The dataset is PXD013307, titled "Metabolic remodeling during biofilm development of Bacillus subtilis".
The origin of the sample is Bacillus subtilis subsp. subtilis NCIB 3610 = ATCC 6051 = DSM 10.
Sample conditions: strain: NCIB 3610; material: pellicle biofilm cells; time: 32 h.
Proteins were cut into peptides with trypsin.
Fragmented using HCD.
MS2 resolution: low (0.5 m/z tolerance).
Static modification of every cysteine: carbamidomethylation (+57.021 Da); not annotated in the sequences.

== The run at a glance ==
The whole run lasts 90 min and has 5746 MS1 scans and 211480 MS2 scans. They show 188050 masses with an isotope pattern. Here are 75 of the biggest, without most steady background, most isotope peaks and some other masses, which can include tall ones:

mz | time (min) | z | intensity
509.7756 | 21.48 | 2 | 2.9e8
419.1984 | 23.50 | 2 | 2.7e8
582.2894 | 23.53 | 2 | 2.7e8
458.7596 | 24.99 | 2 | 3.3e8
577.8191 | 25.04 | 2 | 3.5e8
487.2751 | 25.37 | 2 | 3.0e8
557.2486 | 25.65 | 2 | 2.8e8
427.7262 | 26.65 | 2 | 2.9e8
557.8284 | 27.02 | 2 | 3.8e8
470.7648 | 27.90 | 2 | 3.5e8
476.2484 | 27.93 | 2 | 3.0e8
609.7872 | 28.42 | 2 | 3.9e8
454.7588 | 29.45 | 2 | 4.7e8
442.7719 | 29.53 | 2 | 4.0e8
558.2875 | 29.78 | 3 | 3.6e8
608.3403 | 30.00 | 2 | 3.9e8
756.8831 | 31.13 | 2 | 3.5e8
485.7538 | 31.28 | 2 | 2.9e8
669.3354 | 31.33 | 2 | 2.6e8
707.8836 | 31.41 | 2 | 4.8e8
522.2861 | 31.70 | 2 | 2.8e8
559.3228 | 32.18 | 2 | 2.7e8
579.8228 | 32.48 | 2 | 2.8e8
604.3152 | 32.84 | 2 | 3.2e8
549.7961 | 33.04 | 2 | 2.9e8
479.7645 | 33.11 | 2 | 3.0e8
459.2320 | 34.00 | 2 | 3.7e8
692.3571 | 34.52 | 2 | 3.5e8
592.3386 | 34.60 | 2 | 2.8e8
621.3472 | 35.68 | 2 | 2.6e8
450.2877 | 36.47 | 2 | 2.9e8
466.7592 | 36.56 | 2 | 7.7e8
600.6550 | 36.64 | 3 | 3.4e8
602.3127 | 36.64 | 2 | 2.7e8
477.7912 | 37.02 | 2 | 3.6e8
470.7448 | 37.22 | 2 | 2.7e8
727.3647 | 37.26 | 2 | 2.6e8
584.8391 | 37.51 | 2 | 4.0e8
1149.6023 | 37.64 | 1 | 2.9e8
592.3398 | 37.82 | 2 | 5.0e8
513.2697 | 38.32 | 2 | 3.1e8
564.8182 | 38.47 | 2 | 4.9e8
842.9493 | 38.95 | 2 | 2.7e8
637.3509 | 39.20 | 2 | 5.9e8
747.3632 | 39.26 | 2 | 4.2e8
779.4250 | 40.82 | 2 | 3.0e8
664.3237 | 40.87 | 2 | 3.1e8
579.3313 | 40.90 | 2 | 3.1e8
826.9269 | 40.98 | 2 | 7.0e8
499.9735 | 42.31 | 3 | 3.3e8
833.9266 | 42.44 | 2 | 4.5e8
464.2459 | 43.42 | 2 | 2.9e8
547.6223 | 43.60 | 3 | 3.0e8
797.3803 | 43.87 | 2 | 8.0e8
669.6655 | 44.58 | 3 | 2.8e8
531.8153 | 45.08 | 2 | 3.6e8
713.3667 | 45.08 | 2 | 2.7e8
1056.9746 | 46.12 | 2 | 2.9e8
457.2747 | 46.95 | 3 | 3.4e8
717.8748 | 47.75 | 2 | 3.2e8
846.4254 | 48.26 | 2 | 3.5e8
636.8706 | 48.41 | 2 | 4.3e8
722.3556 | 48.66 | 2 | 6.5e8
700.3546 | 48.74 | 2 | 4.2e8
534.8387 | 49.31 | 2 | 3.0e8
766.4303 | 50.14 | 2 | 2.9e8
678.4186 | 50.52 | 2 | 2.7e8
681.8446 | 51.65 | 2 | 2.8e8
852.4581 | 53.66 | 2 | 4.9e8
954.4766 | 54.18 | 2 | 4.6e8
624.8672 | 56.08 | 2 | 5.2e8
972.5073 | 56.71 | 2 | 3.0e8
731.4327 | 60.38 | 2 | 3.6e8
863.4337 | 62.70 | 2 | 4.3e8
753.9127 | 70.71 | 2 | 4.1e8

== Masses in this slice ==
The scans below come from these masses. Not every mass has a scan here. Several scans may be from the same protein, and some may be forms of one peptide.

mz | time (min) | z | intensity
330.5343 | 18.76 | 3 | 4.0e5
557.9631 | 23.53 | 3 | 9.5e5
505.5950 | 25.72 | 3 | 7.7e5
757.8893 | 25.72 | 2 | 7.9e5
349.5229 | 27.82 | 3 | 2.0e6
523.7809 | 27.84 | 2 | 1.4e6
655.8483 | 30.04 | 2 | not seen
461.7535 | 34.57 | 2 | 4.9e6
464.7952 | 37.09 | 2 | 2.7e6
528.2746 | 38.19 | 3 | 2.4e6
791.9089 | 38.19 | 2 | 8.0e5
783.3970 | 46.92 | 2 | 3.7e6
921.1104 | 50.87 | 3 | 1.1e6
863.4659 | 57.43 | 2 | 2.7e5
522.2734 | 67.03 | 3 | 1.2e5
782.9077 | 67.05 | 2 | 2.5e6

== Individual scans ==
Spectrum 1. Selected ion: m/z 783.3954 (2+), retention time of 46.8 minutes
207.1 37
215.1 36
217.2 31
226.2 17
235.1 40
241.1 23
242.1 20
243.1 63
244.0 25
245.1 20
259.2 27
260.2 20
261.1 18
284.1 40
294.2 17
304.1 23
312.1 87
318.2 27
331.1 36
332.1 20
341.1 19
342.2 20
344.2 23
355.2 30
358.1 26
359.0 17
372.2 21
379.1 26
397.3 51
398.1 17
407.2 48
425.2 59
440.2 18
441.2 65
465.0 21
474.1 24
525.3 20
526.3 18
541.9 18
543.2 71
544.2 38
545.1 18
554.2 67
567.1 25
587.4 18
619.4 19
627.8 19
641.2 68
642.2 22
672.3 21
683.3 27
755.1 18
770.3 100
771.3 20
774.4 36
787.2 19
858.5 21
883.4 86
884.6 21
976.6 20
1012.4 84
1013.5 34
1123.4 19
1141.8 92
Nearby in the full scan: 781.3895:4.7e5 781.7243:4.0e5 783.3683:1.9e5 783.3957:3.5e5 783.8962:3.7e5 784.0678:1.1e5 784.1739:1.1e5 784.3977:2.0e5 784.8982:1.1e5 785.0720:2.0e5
Peak assignments:
304.1: y2 +ER
441.2: y3 +H
641.2: y5 +SI
770.3: y6 +E
883.4: y7 +L
1012.4: y8 +E
627.8: y10^2+ +LE
312.1: b3 +(-17.03)-QVT
425.2: b4 +L
683.3: b6 +EE
294.2: b3-18
407.2: b4-18
284.1: a3
554.2: y4 or b5
774.4: prec-18^2+
642.2: y5 isotope
771.3: y6 isotope
1013.5: y8 isotope
Call: (-17.03)-QVTLEELESIHER
Estimated confidence: 99%

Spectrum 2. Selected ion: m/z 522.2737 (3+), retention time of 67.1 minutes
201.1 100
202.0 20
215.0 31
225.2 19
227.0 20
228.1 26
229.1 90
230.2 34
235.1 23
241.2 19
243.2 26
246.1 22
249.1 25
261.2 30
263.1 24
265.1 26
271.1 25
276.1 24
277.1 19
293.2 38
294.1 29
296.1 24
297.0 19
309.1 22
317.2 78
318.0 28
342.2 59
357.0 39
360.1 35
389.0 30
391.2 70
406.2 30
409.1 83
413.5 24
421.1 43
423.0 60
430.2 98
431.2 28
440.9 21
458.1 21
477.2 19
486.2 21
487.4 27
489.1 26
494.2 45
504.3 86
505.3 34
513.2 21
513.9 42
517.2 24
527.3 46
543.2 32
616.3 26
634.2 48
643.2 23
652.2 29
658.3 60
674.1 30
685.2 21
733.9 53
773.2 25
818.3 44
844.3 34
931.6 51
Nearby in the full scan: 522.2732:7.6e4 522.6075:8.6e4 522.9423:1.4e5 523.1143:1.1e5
Peak assignments:
246.1: y2 +AR
317.2: y3 +A
430.2: y4 +I
543.2: y5 +L
658.3: y6 +D
818.3: y7 +C
931.6: y8 +L
229.1: b2 +DL
342.2: b3 +L
634.2: b5 +YE
228.1: y2-18
201.1: a2
431.2: y4 isotope
Call: DLLYELCDLIAAR
Estimated confidence: 99%

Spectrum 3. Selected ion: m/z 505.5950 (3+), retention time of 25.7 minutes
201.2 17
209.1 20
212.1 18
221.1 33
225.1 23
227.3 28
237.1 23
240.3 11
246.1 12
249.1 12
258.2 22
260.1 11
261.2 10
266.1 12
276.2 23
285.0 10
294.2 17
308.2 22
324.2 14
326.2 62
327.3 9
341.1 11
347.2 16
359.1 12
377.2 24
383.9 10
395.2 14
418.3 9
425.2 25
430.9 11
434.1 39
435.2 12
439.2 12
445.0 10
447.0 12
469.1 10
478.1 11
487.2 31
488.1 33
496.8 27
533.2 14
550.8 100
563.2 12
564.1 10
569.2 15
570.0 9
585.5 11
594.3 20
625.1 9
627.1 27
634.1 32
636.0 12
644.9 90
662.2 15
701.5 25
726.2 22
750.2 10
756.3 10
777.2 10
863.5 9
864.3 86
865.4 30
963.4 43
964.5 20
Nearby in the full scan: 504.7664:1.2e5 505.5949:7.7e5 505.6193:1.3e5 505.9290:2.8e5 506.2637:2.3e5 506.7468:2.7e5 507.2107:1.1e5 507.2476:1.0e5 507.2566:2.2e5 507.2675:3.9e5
Peak assignments:
276.2: y2 +EK
347.2: y3 +A
434.1: y4 +S
533.2: y5 +V
662.2: y6 +E
777.2: y7 +D
864.3: y8 +S
963.4: y9 +V
550.8: y10^2+ +H
594.3: y11^2+ +S
644.9: y12^2+ +T
701.5: y13^2+ +I
227.3: b2 +LI
326.2: b6^2+
209.1: b2-18
435.2: y4 isotope
865.4: y8 isotope
964.5: y9 isotope
Call: LITSHVSDEVSAEK
Estimated confidence: 99%

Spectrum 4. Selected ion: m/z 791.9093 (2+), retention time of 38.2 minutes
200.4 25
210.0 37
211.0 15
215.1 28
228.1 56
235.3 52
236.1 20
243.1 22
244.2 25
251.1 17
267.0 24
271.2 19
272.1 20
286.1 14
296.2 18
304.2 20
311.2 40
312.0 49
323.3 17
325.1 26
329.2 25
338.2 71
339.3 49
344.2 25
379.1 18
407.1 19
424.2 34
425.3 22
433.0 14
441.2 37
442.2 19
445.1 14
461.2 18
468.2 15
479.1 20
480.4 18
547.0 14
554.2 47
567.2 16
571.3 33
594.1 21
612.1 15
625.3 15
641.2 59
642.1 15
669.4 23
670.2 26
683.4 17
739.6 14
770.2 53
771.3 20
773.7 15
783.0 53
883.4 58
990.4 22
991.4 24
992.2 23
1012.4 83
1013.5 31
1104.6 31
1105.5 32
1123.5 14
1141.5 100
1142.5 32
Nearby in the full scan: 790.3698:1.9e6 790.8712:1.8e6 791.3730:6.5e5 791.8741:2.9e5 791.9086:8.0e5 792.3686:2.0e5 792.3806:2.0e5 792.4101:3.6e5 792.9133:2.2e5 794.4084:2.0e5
Compared with scan 1, this peptide measures about 17.03 Da heavier. The peaks in common include that scan's y2, y3, y5, y6, y7 and y8. Shifted by that mass: scan 1's b3 to 329.2.
Peak assignments:
304.2: y2 +ER
441.2: y3 +H
554.2: y4 +I
641.2: y5 +S
770.2: y6 +E
883.4: y7 +L
1012.4: y8 +E
1141.5: y9 +E
228.1: b2 +QV
329.2: b3 +T
571.3: b5 +LE
286.1: y2-18
1123.5: y9-18
210.0: b2-18
311.2: b3-18
312.0: b3-17
424.2: b4-18
783.0: prec-18^2+
642.1: y5 isotope
771.3: y6 isotope
1013.5: y8 isotope
Call: QVTLEELESIHER
Estimated confidence: 99%

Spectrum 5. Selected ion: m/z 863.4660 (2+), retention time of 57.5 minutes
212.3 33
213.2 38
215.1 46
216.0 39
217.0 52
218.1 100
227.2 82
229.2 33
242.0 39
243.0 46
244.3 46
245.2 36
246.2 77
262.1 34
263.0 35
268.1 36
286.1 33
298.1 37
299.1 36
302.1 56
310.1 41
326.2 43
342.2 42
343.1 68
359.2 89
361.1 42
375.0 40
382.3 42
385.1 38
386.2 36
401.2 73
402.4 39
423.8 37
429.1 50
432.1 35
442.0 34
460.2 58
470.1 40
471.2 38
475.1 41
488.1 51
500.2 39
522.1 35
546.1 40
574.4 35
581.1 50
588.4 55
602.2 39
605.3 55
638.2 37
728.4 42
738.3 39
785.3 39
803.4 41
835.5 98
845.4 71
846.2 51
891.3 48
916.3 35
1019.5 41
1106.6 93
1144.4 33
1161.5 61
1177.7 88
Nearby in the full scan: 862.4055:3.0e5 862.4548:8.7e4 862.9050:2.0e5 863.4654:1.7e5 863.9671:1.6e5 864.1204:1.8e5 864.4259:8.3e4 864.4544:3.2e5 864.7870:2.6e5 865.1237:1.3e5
Peak assignments:
401.2: y3 +LLR
728.4: y6 +LTI
1019.5: y8 +QY
1106.6: y9 +S
1177.7: y10 +A
361.1: b3 +MTQ
835.5: b8
343.1: b3-18
602.2: b6-18
Call: MTQSTASQYLTILLR
Estimated confidence: 99%

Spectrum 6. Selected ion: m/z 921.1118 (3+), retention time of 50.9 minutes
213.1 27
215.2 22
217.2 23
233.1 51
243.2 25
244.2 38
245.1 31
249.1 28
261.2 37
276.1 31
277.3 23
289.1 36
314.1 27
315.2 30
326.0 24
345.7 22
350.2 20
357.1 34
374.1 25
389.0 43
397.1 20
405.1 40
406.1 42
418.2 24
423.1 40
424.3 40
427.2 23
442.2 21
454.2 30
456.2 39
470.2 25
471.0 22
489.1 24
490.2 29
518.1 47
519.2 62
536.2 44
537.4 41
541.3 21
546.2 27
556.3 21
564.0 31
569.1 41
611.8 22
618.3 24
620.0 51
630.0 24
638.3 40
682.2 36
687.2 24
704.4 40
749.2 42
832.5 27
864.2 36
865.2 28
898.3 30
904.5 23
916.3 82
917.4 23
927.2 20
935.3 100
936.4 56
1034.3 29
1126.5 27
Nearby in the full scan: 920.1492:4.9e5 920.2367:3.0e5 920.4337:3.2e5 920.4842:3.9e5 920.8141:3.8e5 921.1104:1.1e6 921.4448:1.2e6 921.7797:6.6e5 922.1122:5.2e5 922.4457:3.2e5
Peak assignments:
289.1: y2 +NR
418.2: y3 +E
489.1: y4 +A
618.3: y5 +E
749.2: y6 +M
864.2: y7 +D
935.3: y8 +A
1034.3: y9 +V
213.1: b2 +LV
456.2: b4 +NE
569.1: b5 +L
682.2: b6 +I
541.3: a5
936.4: y8 isotope
Call: LVNELISAAGTEGMVGGQVADMEAENR
Estimated confidence: 99%

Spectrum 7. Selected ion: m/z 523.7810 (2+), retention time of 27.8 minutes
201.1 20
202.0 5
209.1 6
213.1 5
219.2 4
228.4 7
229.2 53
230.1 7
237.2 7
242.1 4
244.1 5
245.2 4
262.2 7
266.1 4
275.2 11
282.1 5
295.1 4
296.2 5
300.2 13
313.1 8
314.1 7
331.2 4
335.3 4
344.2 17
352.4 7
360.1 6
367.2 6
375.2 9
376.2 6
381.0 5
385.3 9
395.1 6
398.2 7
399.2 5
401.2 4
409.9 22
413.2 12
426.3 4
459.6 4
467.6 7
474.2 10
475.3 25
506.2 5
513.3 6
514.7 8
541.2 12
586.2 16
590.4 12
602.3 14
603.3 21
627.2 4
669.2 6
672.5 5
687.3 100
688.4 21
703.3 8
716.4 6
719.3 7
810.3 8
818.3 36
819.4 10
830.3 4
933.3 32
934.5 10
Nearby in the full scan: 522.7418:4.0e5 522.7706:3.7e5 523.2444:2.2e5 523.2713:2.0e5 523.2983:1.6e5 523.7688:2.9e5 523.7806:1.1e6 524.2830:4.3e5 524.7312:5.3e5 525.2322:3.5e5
Peak assignments:
275.2: y2 +KK
475.3: y4 +SL
590.4: y5 +D
687.3: y6 +P
344.2: y6^2+
818.3: y7 +M
409.9: y7^2+
933.3: y8 +D
229.2: b2 +LD
360.1: b3 +M
201.1: a2
514.7: prec-18^2+
688.4: y6 isotope
819.4: y7 isotope
934.5: y8 isotope
Call: LDMPDSLKK
Estimated confidence: 99%

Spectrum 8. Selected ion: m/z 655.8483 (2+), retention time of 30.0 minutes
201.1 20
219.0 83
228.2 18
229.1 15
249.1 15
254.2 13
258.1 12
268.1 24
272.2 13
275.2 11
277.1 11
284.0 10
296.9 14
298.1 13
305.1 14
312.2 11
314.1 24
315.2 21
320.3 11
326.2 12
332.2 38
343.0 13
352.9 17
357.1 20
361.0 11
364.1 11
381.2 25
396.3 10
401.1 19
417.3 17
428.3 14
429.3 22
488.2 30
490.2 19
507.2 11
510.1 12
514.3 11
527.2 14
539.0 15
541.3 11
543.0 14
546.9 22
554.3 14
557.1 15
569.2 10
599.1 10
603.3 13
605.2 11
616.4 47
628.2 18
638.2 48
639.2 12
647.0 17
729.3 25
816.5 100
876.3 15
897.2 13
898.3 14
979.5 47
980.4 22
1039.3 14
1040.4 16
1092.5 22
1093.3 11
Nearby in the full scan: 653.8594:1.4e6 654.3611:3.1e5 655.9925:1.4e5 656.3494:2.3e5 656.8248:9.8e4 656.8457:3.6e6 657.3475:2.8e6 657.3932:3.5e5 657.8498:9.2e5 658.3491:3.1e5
Peak assignments:
417.3: y4
488.2: y5 +A
616.4: y6 +Q
729.3: y7 +L
816.5: y8 +S
979.5: y9 +Y
1092.5: y10 +L
546.9: y10^2+
219.0: b2 +SM
332.2: b3 +L
201.1: b2-18
314.1: b3-18
876.3: b8-18
554.3: a5
647.0: prec-18^2+
980.4: y9 isotope
Call: SMLYSLQAGGKR
Estimated confidence: 99%

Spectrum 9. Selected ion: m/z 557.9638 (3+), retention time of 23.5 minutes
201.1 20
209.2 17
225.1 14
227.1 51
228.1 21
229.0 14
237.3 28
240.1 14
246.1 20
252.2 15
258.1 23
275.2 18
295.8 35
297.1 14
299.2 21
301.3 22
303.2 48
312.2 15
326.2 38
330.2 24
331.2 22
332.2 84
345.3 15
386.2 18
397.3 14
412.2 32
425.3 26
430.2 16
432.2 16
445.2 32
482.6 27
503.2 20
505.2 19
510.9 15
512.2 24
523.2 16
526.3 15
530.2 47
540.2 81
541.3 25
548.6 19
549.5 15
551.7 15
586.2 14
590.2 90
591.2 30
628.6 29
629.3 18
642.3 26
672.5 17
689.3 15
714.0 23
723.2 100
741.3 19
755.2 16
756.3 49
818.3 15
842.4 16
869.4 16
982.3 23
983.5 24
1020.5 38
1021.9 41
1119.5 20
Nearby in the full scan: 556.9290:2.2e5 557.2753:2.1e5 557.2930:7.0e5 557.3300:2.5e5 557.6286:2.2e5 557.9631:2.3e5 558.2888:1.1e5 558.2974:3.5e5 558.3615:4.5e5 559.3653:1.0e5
Peak assignments:
303.2: y2 +KR
432.2: y3 +E
503.2: y4 +A
252.2: y4^2+
590.2: y5 +S
295.8: y5^2+
689.3: y6 +V
345.3: y6^2+
818.3: y7 +E
1020.5: y9 +SD
510.9: y9^2+
1119.5: y10 +V
629.3: y11^2+ +H
672.5: y12^2+ +S
723.2: y13^2+ +T
227.1: b2 +LI
326.2: b6^2+
982.3: b9 +SDE
209.2: b2-18
397.3: b4-18
591.2: y5 isotope
Call: LITSHVSDEVSAEKR selected as M+1
Estimated confidence: 99%

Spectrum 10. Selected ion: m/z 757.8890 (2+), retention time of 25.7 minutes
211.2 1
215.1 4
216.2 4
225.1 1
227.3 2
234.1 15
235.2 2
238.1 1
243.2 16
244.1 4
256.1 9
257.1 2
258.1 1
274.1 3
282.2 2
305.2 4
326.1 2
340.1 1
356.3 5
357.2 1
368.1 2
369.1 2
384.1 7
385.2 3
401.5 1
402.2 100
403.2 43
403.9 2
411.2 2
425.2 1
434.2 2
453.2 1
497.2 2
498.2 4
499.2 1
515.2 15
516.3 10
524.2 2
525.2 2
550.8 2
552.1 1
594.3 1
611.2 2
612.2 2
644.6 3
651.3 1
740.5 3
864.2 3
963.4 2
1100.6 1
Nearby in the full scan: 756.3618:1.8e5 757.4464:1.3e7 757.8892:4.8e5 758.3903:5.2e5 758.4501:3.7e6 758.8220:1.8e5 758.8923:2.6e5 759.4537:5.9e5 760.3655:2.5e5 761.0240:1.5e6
Same neutral mass as scan 3, in a different charge state and at about the same time. Recurring here: scan 3's y8, y9 and y10^2+.
Peak assignments:
864.2: y8
963.4: y9 +V
550.8: y10^2+ +H
515.2: y5-18
524.2: a5
Call: LITSHVSDEVSAEK
Estimated confidence: 90%

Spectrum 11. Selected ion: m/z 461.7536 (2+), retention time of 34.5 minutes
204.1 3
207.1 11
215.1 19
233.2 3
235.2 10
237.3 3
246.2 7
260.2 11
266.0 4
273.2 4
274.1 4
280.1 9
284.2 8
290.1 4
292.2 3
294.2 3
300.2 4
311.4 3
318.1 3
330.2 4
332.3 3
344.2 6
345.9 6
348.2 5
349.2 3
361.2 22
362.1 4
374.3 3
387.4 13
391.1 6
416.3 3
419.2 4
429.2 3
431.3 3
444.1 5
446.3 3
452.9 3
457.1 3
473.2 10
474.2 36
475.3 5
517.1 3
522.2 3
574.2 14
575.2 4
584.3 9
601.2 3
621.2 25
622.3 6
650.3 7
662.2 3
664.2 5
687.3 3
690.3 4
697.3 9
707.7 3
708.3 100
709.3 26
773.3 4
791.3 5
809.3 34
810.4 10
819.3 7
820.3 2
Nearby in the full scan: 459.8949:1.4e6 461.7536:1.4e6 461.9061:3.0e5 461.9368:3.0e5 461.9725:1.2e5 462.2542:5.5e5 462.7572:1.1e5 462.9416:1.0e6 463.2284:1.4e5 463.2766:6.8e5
Peak assignments:
290.1: y2 +DR
361.2: y3 +A
474.2: y4 +L
621.2: y5 +F
708.3: y6 +S
809.3: y7 +T
215.1: b2 +LT
284.2: b3-18
431.3: b4-18
274.1: a3
362.1: y3 isotope
475.3: y4 isotope
622.3: y5 isotope
709.3: y6 isotope
810.4: y7 isotope
Call: LTSFLADR
Estimated confidence: 99%

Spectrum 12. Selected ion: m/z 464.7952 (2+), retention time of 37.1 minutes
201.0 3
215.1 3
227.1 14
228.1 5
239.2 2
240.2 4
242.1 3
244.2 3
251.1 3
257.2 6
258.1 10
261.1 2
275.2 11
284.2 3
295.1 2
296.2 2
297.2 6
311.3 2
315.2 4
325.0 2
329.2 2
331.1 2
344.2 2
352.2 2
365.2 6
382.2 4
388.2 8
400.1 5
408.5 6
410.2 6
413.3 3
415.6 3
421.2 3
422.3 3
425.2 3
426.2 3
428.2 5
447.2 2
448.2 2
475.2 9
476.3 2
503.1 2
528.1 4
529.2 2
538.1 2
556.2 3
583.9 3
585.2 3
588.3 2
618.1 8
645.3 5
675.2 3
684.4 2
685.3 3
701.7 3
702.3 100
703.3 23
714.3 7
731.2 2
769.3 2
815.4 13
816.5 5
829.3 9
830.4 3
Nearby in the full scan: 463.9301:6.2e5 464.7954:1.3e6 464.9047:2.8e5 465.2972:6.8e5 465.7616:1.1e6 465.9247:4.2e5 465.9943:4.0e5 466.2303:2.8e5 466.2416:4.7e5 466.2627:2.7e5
Peak assignments:
275.2: y2 +QK
388.2: y3 +L
475.2: y4 +S
588.3: y5 +L
645.3: y6 +G
702.3: y7 +G
815.4: y8 +I
227.1: b2 +LI
284.2: b3 +G
258.1: y2-17
684.4: y7-18
685.3: y7-17
476.3: y4 isotope
703.3: y7 isotope
816.5: y8 isotope
Call: LIGGLSLQK
Estimated confidence: 99%

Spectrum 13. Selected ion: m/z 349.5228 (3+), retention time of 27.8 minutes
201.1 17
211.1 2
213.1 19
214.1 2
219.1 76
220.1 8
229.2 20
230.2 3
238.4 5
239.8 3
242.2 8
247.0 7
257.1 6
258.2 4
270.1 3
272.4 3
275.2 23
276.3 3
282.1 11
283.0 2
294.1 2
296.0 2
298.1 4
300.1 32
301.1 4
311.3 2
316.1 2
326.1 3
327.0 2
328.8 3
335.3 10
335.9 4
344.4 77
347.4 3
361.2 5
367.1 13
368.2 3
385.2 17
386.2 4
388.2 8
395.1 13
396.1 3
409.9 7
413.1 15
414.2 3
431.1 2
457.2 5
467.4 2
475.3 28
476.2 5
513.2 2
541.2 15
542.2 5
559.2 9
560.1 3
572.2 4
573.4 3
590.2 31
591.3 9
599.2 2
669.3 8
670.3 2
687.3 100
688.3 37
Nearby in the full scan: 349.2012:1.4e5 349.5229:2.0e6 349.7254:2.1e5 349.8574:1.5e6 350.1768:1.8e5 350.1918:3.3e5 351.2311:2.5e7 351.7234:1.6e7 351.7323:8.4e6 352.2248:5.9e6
The same neutral mass as scan 7, in a different charge state and at about the same time. Recurring here: that scan's y2, y4, y5, y6 and y6^2+.
Peak assignments:
275.2: y2 +KK
388.2: y3 +L
475.3: y4 +S
590.2: y5 +D
687.3: y6 +P
344.4: y6^2+
257.1: y2-18
669.3: y6-18
335.3: y6-18^2+
201.1: a2
476.2: y4 isotope
591.3: y5 isotope
688.3: y6 isotope
Call: LDMPDSLKK
Estimated confidence: 99%

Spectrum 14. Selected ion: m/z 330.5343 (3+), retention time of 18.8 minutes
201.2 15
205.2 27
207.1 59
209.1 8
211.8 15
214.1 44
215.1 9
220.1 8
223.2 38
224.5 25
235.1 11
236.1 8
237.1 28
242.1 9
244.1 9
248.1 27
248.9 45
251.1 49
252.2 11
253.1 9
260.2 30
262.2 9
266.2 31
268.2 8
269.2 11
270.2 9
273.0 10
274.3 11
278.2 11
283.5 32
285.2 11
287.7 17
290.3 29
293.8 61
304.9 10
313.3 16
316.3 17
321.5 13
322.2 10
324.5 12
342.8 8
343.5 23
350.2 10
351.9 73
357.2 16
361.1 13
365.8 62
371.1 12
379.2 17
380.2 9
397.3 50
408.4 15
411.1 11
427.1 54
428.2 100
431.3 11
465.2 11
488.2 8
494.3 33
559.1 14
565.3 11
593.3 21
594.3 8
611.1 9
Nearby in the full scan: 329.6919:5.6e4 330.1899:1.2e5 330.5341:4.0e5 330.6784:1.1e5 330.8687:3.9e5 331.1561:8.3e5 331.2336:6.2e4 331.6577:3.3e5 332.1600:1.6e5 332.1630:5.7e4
Peak assignments:
260.2: y2 +IK
397.3: y3 +H
248.9: y4^2+ +V
427.1: y7^2+ +KLD
266.2: b2 +HK
379.2: b3 +L
494.3: b4 +D
593.3: b5 +V
365.8: b6^2+ +H
242.1: y2-18 or y6^3+
248.1: b2-18 or b4^2+
Call: HKLDVHIK
Estimated confidence: 99%

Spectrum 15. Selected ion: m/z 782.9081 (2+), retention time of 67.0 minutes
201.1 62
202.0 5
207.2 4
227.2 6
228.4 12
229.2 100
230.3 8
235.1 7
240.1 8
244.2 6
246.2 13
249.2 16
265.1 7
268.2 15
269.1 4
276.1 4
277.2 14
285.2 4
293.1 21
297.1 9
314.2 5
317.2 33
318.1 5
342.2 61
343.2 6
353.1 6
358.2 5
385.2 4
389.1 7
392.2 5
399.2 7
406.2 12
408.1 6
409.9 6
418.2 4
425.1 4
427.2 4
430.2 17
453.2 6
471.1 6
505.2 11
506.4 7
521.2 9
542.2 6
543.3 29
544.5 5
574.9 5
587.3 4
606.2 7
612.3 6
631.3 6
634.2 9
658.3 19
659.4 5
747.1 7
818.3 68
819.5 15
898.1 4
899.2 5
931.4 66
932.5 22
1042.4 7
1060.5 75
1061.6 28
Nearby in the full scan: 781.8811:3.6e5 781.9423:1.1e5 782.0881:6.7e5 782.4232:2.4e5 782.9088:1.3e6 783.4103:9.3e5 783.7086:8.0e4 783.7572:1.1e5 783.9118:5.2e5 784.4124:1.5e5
The same neutral mass as scan 2, in a different charge state and at about the same time. Recurring here: scan 2's b5, y2, y3, y4, y5, y6, y7 and y8.
Peak assignments:
246.2: y2 +AR
317.2: y3 +A
430.2: y4 +I
543.3: y5 +L
658.3: y6 +D
818.3: y7 +C
931.4: y8 +L
1060.5: y9 +E
612.3: y10^2+ +Y
229.2: b2 +DL
342.2: b3 +L
505.2: b4 +Y
634.2: b5 +E
1042.4: y9-18
201.1: a2
314.2: a3
606.2: a5
544.5: y5 isotope
659.4: y6 isotope
819.5: y7 isotope
932.5: y8 isotope
1061.6: y9 isotope
Call: DLLYELCDLIAAR
Estimated confidence: 99%

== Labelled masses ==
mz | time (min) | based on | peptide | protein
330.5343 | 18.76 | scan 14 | HKLDVHIK | ispA
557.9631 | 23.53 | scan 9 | LITSHVSDEVSAEKR selected as M+1 | ispA
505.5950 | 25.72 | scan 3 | LITSHVSDEVSAEK | ispA
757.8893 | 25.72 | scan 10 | LITSHVSDEVSAEK | ispA
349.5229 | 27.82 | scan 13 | LDMPDSLKK | ispA
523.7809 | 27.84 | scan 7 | LDMPDSLKK | ispA
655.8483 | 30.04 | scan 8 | SMLYSLQAGGKR | ispA
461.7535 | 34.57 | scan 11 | LTSFLADR | ispA
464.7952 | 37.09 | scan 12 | LIGGLSLQK | ispA
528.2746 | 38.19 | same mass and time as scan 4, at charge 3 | QVTLEELESIHER | ispA
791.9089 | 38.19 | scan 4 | QVTLEELESIHER | ispA
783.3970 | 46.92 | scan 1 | (-17.03)-QVTLEELESIHER | ispA
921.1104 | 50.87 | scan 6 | LVNELISAAGTEGMVGGQVADMEAENR | ispA
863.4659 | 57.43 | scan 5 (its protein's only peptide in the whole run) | MTQSTASQYLTILLR | ybzH (rests on one peptide)
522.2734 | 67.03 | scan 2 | DLLYELCDLIAAR | ispA
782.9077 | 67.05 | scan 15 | DLLYELCDLIAAR | ispA

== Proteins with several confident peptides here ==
- Scans 1, 2, 3, 4, 6, 7, 8, 9, 10, 11, 12, 13, 14 and 15: 10 peptides of Farnesyl diphosphate synthase (ispA, P54383). These scans cover residues 5-12, 27-47, 125-139, 142-181, 261-268 and 273-294 of its 296 residues.